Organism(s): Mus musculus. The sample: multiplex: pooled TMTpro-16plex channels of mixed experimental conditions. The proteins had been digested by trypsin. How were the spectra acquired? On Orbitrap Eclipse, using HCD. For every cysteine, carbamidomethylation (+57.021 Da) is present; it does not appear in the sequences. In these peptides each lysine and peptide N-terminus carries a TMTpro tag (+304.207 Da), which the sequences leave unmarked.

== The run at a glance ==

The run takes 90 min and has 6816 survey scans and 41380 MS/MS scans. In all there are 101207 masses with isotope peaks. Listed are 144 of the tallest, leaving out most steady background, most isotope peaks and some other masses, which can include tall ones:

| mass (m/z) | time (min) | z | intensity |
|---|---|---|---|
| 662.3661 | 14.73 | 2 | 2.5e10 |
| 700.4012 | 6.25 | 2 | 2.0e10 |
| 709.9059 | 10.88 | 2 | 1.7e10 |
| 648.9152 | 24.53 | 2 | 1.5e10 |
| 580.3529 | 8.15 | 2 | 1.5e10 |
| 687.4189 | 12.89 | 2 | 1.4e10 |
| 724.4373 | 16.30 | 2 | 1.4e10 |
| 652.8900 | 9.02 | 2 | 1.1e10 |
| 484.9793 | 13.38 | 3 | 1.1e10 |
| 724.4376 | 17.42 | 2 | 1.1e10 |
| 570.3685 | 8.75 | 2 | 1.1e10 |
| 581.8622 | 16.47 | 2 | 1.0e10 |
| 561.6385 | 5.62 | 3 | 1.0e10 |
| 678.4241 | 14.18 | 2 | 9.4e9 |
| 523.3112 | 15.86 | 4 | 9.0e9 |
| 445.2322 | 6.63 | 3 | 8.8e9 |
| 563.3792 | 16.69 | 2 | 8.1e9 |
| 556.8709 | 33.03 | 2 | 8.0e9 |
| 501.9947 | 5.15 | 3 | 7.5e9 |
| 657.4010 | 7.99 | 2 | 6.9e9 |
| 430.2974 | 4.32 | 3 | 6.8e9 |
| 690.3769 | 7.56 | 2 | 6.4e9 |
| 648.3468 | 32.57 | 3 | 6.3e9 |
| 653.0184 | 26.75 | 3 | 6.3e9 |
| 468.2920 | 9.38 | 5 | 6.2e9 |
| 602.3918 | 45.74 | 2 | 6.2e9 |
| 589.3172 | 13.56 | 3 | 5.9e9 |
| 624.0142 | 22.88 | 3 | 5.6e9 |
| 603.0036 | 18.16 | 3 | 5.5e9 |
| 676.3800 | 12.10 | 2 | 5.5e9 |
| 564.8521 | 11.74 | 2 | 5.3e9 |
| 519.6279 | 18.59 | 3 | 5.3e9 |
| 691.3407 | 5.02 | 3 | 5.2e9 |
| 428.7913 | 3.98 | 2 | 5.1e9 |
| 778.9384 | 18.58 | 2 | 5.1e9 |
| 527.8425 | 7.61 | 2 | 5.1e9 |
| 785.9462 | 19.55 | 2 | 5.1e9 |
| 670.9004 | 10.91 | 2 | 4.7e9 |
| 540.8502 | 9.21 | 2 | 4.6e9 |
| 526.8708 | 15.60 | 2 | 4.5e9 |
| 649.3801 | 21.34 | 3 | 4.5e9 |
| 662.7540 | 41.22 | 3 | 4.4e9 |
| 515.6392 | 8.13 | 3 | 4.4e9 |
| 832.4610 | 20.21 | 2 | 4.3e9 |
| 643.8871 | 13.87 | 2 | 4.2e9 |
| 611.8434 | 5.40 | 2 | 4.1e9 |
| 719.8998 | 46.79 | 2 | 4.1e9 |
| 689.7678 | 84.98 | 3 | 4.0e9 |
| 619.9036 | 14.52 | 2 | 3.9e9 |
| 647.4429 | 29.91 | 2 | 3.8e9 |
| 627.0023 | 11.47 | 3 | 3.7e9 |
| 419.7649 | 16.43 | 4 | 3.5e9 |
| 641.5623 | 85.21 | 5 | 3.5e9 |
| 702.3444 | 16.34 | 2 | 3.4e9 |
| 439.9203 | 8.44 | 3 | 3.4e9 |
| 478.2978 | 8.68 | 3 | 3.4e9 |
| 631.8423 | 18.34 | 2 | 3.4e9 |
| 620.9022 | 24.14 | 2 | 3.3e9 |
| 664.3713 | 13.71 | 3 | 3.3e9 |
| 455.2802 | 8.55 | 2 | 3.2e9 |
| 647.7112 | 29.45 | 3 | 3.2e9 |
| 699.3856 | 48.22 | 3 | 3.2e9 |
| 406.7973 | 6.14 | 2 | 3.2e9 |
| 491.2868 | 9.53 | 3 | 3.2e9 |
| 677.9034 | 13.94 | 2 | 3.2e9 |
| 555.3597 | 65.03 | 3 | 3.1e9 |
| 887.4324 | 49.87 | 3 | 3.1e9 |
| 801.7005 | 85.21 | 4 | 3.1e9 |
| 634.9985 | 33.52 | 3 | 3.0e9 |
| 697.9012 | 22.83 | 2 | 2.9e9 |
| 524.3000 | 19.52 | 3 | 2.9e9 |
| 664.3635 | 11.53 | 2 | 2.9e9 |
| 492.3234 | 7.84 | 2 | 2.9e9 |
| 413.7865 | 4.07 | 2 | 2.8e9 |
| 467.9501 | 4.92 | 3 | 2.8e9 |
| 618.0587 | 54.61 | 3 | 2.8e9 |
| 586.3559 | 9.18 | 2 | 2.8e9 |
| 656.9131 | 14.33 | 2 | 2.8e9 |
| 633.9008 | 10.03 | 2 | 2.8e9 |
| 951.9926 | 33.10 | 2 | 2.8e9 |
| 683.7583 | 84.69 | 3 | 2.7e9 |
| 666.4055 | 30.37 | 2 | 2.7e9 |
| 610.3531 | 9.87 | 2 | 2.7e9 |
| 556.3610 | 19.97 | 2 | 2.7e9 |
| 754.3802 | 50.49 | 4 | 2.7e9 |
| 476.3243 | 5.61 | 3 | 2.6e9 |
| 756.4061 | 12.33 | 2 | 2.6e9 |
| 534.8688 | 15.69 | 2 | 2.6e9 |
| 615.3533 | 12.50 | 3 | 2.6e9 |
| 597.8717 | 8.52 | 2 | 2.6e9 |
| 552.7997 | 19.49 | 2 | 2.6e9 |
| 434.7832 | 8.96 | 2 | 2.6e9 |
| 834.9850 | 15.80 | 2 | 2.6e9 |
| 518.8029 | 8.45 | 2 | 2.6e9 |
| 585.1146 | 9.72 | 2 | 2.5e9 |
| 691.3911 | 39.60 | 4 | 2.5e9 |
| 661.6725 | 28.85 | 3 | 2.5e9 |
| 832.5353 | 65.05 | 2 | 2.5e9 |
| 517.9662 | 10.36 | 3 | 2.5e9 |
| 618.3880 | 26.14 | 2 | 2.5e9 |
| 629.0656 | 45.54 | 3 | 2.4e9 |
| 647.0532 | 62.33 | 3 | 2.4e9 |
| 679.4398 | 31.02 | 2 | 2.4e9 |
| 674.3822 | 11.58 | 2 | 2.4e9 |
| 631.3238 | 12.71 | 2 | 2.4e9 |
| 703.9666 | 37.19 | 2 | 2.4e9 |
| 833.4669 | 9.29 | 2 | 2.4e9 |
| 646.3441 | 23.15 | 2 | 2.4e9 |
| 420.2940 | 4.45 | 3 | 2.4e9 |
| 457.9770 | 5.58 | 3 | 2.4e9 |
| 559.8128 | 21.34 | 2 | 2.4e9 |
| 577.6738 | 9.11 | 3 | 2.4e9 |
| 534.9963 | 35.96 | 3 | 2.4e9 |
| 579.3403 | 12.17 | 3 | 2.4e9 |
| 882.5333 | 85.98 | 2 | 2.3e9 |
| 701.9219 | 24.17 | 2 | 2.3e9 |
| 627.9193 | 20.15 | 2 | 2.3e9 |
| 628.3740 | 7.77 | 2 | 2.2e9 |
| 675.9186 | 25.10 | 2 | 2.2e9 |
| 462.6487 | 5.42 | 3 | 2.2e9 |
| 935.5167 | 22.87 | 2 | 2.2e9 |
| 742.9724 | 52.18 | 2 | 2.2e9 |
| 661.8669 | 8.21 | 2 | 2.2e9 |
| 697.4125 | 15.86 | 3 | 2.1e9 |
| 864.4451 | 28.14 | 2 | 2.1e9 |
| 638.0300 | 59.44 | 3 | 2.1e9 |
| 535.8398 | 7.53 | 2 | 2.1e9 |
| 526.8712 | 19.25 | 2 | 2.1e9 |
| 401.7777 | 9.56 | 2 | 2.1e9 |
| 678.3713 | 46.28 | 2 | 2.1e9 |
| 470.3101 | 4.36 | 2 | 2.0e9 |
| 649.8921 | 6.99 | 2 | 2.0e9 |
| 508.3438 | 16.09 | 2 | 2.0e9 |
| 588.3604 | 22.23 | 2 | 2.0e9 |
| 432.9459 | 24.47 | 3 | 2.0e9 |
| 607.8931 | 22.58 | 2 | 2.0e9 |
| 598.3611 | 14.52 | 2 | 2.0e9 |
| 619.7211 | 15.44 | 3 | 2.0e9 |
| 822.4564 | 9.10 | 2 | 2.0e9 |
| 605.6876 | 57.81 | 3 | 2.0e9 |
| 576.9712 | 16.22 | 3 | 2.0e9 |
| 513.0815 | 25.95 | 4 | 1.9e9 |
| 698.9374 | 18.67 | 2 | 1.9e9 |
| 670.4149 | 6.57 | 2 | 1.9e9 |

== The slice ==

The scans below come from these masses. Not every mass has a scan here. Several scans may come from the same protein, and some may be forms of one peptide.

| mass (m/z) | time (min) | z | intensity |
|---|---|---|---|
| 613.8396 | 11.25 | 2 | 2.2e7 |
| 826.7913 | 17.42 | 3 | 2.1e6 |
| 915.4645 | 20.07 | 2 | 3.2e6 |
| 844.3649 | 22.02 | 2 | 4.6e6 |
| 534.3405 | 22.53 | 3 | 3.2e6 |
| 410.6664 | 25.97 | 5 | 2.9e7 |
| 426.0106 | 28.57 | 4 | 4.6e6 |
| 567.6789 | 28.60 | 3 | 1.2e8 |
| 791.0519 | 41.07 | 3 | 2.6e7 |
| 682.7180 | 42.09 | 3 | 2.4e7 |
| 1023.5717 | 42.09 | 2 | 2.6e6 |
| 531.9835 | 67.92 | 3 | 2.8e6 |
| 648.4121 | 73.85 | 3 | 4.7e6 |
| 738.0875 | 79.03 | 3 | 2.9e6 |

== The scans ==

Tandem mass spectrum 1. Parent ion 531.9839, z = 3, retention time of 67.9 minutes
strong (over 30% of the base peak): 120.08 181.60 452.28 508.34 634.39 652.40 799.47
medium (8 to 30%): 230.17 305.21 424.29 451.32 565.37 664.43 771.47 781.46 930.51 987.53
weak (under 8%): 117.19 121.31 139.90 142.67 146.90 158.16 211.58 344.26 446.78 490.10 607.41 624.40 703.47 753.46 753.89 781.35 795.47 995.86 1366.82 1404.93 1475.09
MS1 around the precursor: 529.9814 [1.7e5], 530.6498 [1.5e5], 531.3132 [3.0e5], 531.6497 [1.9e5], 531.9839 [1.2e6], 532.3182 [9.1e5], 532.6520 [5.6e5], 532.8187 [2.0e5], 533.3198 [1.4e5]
Likeliest peptide: FLSFMGVGK
Match confidence: very strong
From: Amyloid beta precursor protein binding family B member 2 (Apbb2, Q9DBR4)
Ion assignments: 451.32 is y1; 508.34 is y2; 607.41 is y3; 664.43 is y4; 795.47 is y5; 452.28 is b1; 565.37 is b2; 652.40 is b3; 799.47 is b4; 930.51 is b5; 987.53 is b6; 634.39 is b3-H2O; 781.46 is b4-H2O; 424.29 is a1; 624.40 is a3; 771.47 is a4; 120.08 is F immonium; 305.21 is intact tag

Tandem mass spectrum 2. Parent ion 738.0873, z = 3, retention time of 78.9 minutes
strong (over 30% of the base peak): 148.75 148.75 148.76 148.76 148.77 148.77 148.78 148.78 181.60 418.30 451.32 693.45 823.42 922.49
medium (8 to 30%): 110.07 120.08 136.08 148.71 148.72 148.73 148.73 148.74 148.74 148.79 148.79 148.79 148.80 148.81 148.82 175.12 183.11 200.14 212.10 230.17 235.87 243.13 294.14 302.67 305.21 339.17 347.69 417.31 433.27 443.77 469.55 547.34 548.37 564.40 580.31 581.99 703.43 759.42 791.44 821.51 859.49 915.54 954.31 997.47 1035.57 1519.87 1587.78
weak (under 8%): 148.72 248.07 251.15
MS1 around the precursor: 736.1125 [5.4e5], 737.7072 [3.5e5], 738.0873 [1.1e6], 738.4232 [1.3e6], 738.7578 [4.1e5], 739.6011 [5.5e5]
Likeliest peptide: LEM[Oxidation]EVLENLQELK
Match confidence: very strong
From: Splicing factor YJU2 (Yju2, Q9D6J3)
Ion assignments: 451.32 is y1; 564.40 is y2; 693.45 is y3; 821.51 is y4; 418.30 is b1; 547.34 is b2; 823.42 is b4; 922.49 is b5; 1035.57 is b6; 759.42 is b4-CH4SO; 305.21 is intact tag

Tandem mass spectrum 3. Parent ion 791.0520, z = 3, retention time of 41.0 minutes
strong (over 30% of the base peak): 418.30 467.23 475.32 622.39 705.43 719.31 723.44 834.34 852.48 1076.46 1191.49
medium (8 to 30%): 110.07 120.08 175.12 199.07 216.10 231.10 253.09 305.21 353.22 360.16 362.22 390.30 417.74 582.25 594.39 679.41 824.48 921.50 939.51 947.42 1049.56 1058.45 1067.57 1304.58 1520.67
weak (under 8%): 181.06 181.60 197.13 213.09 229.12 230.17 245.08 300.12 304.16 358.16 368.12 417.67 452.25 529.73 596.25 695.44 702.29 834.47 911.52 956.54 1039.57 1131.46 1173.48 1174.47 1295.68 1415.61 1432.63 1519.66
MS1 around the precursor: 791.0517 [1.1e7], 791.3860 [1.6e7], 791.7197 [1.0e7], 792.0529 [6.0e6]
Likeliest peptide: LGFTESQIDEIDHDYER
Match confidence: very strong
From: Receptor-interacting serine/threonine-protein kinase 1 (Ripk1, Q60855)
Ion assignments: 175.12 is y1; 304.16 is y2; 467.23 is y3; 582.25 is y4; 719.31 is y5; 360.16 is y5^2; 834.34 is y6; 417.67 is y6^2; 947.42 is y7; 1076.46 is y8; 1191.49 is y9; 596.25 is y9^2; 1304.58 is y10; 1432.63 is y11; 1519.66 is y12; 418.30 is b1; 475.32 is b2; 622.39 is b3; 723.44 is b4; 852.48 is b5; 939.51 is b6; 1067.57 is b7; 1295.68 is b9; 702.29 is y5-NH3; 1058.45 is y8-H2O; 529.73 is y8-H2O^2; 1173.48 is y9-H2O; 1174.47 is y9-NH3; 1415.61 is y11-NH3; 705.43 is b4-H2O; 834.47 is b5-H2O; 921.50 is b6-H2O; 1049.56 is b7-H2O; 390.30 is a1; 594.39 is a3; 695.44 is a4; 824.48 is a5; 911.52 is a6; 1039.57 is a7; 213.09 is internal-TE-H2O; 216.10 is internal-SQ; 229.12 is internal-ID; 231.10 is internal-TE; 245.08 is internal-DE; 253.09 is internal-DH; 358.16 is internal-IDE; 368.12 is internal-DHD; 110.07 is H immonium; 120.08 is F immonium; 305.21 is intact tag; 1520.67 is y12 13C

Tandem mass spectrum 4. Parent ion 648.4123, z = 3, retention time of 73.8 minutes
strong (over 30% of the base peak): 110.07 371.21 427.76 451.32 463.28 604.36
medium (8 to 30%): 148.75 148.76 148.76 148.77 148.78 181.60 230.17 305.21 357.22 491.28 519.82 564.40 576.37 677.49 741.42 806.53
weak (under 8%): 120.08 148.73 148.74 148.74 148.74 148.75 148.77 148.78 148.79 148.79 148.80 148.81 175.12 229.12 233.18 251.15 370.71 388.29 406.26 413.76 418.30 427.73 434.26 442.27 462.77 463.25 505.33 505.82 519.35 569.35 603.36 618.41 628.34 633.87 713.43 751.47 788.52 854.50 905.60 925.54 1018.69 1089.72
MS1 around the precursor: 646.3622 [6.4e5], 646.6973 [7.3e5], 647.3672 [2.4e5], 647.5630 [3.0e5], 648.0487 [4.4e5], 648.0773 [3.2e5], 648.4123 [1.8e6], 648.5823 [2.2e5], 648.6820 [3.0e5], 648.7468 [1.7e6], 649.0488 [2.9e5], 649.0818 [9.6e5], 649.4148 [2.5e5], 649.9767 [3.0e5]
Likeliest peptide: EGIHLALVELLK
Match confidence: very strong
From: Integrator complex subunit 4 (Ints4, Q8CIM8)
Ion assignments: 451.32 is y1; 564.40 is y2; 677.49 is y3; 806.53 is y4; 905.60 is y5; 1018.69 is y6; 1089.72 is y7; 434.26 is b1; 491.28 is b2; 604.36 is b3; 741.42 is b4; 371.21 is b4^2; 854.50 is b5; 427.76 is b5^2; 925.54 is b6; 463.28 is b6^2; 519.82 is b7^2; 569.35 is b8^2; 633.87 is b9^2; 788.52 is y4-H2O; 406.26 is a1; 576.37 is a3; 713.43 is a4; 229.12 is internal-VE; 251.15 is internal-IH; 110.07 is H immonium; 305.21 is intact tag

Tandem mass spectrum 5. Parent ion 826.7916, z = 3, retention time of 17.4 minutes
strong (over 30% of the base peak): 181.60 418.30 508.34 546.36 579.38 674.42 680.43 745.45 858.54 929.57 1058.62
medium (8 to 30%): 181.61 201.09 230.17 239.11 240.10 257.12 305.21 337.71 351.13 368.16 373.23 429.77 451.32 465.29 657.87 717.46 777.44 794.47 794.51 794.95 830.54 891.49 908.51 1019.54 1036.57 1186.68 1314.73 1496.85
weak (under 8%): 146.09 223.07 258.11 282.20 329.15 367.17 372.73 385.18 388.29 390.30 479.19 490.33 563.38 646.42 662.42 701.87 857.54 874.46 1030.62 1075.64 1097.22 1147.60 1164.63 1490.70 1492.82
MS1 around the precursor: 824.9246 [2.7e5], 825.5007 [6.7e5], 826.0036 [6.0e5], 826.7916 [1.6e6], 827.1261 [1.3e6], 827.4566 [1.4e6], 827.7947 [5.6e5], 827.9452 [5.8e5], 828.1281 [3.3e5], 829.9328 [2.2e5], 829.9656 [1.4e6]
Likeliest peptide: LQQALAEQQQQNNTAGK
Match confidence: very strong
From: Mediator of RNA polymerase II transcription subunit 31 (Med31, Q9CXU1)
Ion assignments: 451.32 is y1; 508.34 is y2; 579.38 is y3; 680.43 is y4; 794.47 is y5; 908.51 is y6; 1036.57 is y7; 1164.63 is y8; 418.30 is b1; 546.36 is b2; 674.42 is b3; 745.45 is b4; 858.54 is b5; 929.57 is b6; 1058.62 is b7; 1186.68 is b8; 1314.73 is b9; 490.33 is y2-H2O; 662.42 is y4-H2O; 777.44 is y5-NH3; 891.49 is y6-NH3; 1019.54 is y7-NH3; 1147.60 is y8-NH3; 701.87 is y10-H2O^2; 390.30 is a1; 646.42 is a3; 717.46 is a4; 830.54 is a5; 1030.62 is a7; 201.09 is internal-AE; 240.10 is internal-EQ-H2O; 257.12 is internal-QQ; 258.11 is internal-EQ; 329.15 is internal-AEQ; 385.18 is internal-QQQ; 305.21 is intact tag

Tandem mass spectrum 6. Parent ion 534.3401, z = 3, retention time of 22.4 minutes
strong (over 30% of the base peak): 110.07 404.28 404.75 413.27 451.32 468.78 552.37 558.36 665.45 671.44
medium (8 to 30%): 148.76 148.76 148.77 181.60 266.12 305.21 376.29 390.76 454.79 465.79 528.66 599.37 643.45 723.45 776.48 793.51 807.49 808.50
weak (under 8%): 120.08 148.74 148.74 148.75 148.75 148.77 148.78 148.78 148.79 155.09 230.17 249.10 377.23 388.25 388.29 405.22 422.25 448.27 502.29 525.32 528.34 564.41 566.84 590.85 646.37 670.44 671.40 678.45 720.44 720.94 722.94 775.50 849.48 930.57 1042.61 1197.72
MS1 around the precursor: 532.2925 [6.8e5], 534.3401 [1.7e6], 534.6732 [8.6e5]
Likeliest peptide: VPGLHQLTK
Match confidence: very strong
From: Ribonuclease P protein subunit p25-like protein (Rpp25l, Q99JH1)
Ion assignments: 451.32 is y1; 552.37 is y2; 665.45 is y3; 793.51 is y4; 930.57 is y5; 465.79 is y5^2; 1197.72 is y8; 599.37 is y8^2; 404.28 is b1; 558.36 is b3; 671.44 is b4; 808.50 is b5; 404.75 is b5^2; 468.78 is b6^2; 525.32 is b7^2; 775.50 is y4-H2O; 776.48 is y4-NH3; 388.25 is y4-H2O^2; 590.85 is y8-NH3^2; 566.84 is b8-H2O^2; 376.29 is a1; 643.45 is a4; 528.34 is prec-H2O^3; 528.66 is prec-NH3^3; 266.12 is internal-HQ; 405.22 is internal-PGLH; 646.37 is internal-PGLHQL; 110.07 is H immonium; 305.21 is intact tag

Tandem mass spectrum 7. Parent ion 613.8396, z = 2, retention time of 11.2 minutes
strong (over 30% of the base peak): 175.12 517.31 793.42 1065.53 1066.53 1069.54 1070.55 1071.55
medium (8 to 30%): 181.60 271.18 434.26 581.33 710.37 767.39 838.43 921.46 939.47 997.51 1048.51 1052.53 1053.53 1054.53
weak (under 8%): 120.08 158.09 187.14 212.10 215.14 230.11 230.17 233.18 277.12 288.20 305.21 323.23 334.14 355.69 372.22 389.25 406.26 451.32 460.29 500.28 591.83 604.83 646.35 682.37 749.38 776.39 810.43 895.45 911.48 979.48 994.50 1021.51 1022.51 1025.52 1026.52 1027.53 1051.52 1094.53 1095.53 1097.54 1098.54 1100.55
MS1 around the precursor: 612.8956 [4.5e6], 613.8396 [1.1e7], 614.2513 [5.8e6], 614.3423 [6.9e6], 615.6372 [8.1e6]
Likeliest peptide: EFEGATLR
Match confidence: very strong
From: Amyloid beta precursor protein binding family B member 2 (Apbb2, Q9DBR4)
Ion assignments: 175.12 is y1; 288.20 is y2; 389.25 is y3; 460.29 is y4; 517.31 is y5; 646.35 is y6; 793.42 is y7; 434.26 is b1; 581.33 is b2; 710.37 is b3; 767.39 is b4; 838.43 is b5; 939.47 is b6; 158.09 is y1-NH3; 271.18 is y2-NH3; 372.22 is y3-NH3; 500.28 is y5-NH3; 776.39 is y7-NH3; 749.38 is b4-H2O; 921.46 is b6-H2O; 406.26 is a1; 682.37 is a3; 810.43 is a5; 911.48 is a6; 604.83 is prec-H2O^2; 212.10 is internal-GAT-H2O; 230.11 is internal-GAT; 334.14 is internal-FEG; 120.08 is F immonium; 305.21 is intact tag

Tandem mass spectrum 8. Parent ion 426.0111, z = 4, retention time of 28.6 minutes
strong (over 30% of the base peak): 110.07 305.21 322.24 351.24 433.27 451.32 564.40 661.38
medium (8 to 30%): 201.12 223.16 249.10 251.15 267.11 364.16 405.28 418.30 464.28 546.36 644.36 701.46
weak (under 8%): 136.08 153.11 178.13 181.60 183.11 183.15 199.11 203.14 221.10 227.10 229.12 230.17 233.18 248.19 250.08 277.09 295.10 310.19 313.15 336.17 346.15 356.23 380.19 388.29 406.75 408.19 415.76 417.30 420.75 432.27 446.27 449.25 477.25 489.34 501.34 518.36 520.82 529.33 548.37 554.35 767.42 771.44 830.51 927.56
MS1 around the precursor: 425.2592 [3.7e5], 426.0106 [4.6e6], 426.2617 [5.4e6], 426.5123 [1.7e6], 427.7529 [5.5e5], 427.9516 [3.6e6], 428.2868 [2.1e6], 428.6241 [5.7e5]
Likeliest peptide: QLDLPEHLK
Match confidence: very strong
From: Riboflavin kinase (Rfk, Q8CFV9)
Ion assignments: 451.32 is y1; 564.40 is y2; 701.46 is y3; 351.24 is y3^2; 830.51 is y4; 415.76 is y4^2; 927.56 is y5; 464.28 is y5^2; 520.82 is y6^2; 433.27 is b1; 546.36 is b2; 661.38 is b3; 406.75 is y4-H2O^2; 529.33 is b2-NH3; 644.36 is b3-NH3; 405.28 is a1; 518.36 is a2; 199.11 is internal-PE-CO; 201.12 is internal-LD-CO; 223.16 is internal-HL-CO; 227.10 is internal-PE; 229.12 is internal-LD; 249.10 is internal-EH-H2O; 251.15 is internal-HL; 267.11 is internal-EH; 346.15 is internal-PEH-H2O; 364.16 is internal-PEH; 380.19 is internal-EHL; 477.25 is internal-LPEH; 110.07 is H immonium; 305.21 is intact tag

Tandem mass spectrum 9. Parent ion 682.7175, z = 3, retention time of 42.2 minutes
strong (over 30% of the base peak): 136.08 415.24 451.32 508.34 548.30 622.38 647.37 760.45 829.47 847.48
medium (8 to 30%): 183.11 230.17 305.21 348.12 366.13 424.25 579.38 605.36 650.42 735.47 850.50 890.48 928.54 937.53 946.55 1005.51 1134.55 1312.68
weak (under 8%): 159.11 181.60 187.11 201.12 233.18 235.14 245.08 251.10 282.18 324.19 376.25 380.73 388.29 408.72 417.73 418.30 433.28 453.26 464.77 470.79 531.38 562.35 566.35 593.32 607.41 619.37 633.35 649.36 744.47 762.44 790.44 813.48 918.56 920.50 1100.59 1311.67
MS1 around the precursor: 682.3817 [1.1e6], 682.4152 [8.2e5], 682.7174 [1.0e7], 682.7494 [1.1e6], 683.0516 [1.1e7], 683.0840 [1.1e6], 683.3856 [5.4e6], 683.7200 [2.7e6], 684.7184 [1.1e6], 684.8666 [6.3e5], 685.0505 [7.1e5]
Likeliest peptide: AGDVISVYSDINGK
Match confidence: very strong
From: tRNA (cytosine(72)-C(5))-methyltransferase NSUN6 (Nsun6, Q7TS68)
Ion assignments: 451.32 is y1; 508.34 is y2; 622.38 is y3; 735.47 is y4; 850.50 is y5; 937.53 is y6; 1100.59 is y7; 376.25 is b1; 433.28 is b2; 548.30 is b3; 647.37 is b4; 760.45 is b5; 847.48 is b6; 946.55 is b7; 1311.67 is b10; 605.36 is y3-NH3; 920.50 is y6-NH3; 829.47 is b6-H2O; 928.54 is b7-H2O; 619.37 is a4; 918.56 is a7; 159.11 is internal-SV-CO; 183.11 is internal-IS-H2O; 187.11 is internal-SV; 201.12 is internal-IS; 251.10 is internal-YS; 348.12 is internal-YSD-H2O; 366.13 is internal-YSD; 136.08 is Y immonium; 305.21 is intact tag; 1312.68 is b10 13C

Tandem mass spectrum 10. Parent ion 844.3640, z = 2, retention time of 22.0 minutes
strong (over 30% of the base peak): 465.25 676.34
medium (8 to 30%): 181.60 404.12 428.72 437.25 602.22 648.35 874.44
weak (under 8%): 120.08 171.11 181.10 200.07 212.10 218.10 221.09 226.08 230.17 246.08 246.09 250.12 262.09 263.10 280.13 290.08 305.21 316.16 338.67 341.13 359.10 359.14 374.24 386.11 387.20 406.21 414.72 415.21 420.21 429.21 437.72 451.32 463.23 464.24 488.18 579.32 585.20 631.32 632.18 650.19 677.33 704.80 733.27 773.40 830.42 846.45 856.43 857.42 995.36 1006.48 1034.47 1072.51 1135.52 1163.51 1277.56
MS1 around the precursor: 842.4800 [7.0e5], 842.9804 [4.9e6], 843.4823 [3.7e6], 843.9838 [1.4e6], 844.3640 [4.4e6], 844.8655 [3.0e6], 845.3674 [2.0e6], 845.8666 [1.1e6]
Likeliest peptide: CPNPTCENMNF
Match confidence: very strong
From: RNA-binding protein FUS (Fus, P56959)
Ion assignments: 280.13 is y2; 465.25 is b1; 676.34 is b3; 773.40 is b4; 874.44 is b5; 1034.47 is b6; 1163.51 is b7; 1277.56 is b8; 263.10 is y2-NH3; 995.36 is y8-NH3; 856.43 is b5-H2O; 857.42 is b5-NH3; 437.25 is a1; 648.35 is a3; 846.45 is a5; 1006.48 is a6; 1135.52 is a7; 212.10 is internal-PN; 218.10 is internal-NM-CO; 246.09 is internal-NM; 262.09 is internal-TC; 290.08 is internal-CE; 341.13 is internal-PTC-H2O; 359.14 is internal-PTC; 386.11 is internal-CEN-H2O; 404.12 is internal-CEN; 488.18 is internal-PTCE; 602.22 is internal-PTCEN; 733.27 is internal-PTCENM; 120.08 is F immonium; 305.21 is intact tag

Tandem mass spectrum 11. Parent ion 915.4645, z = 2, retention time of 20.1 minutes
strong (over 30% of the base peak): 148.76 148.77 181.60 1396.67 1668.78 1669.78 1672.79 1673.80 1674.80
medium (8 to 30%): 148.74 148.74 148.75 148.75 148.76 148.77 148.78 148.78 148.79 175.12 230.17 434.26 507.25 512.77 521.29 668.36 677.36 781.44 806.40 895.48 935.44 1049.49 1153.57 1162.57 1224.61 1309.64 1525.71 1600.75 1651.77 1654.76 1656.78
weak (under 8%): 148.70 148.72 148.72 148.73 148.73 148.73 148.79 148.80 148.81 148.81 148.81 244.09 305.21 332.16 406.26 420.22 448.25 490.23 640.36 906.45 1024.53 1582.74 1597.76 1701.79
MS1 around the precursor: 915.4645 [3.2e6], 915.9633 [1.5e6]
Likeliest peptide: ESFLNEEAVSASSR
Match confidence: very strong
From: tRNA (cytosine(72)-C(5))-methyltransferase NSUN6 (Nsun6, Q7TS68)
Ion assignments: 175.12 is y1; 420.22 is y4; 507.25 is y5; 677.36 is y7; 806.40 is y8; 935.44 is y9; 1049.49 is y10; 1162.57 is y11; 1309.64 is y12; 1396.67 is y13; 434.26 is b1; 521.29 is b2; 668.36 is b3; 781.44 is b4; 895.48 is b5; 1024.53 is b6; 1153.57 is b7; 1224.61 is b8; 332.16 is y3-NH3; 490.23 is y5-NH3; 406.26 is a1; 640.36 is a3; 906.45 is prec-H2O^2; 305.21 is intact tag

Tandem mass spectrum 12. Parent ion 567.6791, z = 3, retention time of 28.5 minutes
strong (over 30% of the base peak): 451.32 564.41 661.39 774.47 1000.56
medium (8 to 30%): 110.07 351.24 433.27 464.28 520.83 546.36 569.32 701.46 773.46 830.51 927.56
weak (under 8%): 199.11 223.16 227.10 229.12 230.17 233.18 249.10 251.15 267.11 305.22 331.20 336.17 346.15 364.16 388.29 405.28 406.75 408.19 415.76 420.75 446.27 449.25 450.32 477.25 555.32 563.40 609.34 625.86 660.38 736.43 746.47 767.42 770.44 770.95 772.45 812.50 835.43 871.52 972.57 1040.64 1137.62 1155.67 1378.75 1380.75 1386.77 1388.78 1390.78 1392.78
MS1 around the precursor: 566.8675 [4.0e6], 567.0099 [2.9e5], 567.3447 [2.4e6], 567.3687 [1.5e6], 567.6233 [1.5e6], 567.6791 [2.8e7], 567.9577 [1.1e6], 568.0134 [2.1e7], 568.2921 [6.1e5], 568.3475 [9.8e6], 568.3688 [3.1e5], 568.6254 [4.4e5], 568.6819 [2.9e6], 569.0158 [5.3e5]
The same neutral mass as scan 8, at another charge and at about the same time. The peaks in common include that scan's y2, y3, y3^2, y4, y4^2, y5, y5^2 and y6^2.
Likeliest peptide: QLDLPEHLK
Match confidence: very strong
From: Riboflavin kinase (Rfk, Q8CFV9)
Ion assignments: 451.32 is y1; 564.41 is y2; 701.46 is y3; 351.24 is y3^2; 830.51 is y4; 415.76 is y4^2; 927.56 is y5; 464.28 is y5^2; 1040.64 is y6; 520.83 is y6^2; 1155.67 is y7; 433.27 is b1; 546.36 is b2; 661.39 is b3; 774.47 is b4; 871.52 is b5; 1000.56 is b6; 1137.62 is b7; 569.32 is b7^2; 625.86 is b8^2; 812.50 is y4-H2O; 406.75 is y4-H2O^2; 405.28 is a1; 746.47 is a4; 972.57 is a6; 199.11 is internal-PE-CO; 223.16 is internal-HL-CO; 227.10 is internal-PE; 229.12 is internal-LD; 249.10 is internal-EH-H2O; 251.15 is internal-HL; 267.11 is internal-EH; 346.15 is internal-PEH-H2O; 364.16 is internal-PEH; 477.25 is internal-LPEH; 110.07 is H immonium; 305.22 is intact tag

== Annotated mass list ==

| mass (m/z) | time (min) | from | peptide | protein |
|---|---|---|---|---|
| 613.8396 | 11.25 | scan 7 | EFEGATLR | Apbb2 |
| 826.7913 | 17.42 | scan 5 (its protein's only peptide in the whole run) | LQQALAEQQQQNNTAGK | Med31 (rests on one peptide) |
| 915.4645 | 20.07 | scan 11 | ESFLNEEAVSASSR | Nsun6 |
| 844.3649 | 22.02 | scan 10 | CPNPTCENMNF | Fus |
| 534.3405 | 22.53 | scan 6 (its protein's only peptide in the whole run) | VPGLHQLTK | Rpp25l (rests on one peptide) |
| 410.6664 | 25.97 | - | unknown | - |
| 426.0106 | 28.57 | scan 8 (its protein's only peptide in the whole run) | QLDLPEHLK | Rfk (rests on one peptide) |
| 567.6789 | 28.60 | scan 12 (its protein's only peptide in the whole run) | QLDLPEHLK | Rfk (rests on one peptide) |
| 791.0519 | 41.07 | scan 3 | LGFTESQIDEIDHDYER | Ripk1 |
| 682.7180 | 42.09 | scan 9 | AGDVISVYSDINGK | Nsun6 |
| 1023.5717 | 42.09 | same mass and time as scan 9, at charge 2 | AGDVISVYSDINGK | Nsun6 |
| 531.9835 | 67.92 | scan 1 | FLSFMGVGK | Apbb2 |
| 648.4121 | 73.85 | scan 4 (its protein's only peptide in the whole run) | EGIHLALVELLK | Ints4 (rests on one peptide) |
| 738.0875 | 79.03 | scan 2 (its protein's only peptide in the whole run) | LEM[Oxidation]EVLENLQELK | Yju2 (rests on one peptide) |

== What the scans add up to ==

- Scans 1 and 7: 2 peptides of Amyloid beta precursor protein binding family B member 2 (Apbb2, Q9DBR4). These scans cover residues 383-390 and 658-666 of its 760 residues.
- Scans 9 and 11: 2 peptides of tRNA (cytosine(72)-C(5))-methyltransferase NSUN6 (Nsun6, Q7TS68). These scans cover residues 19-32 and 144-157 of its 476 residues.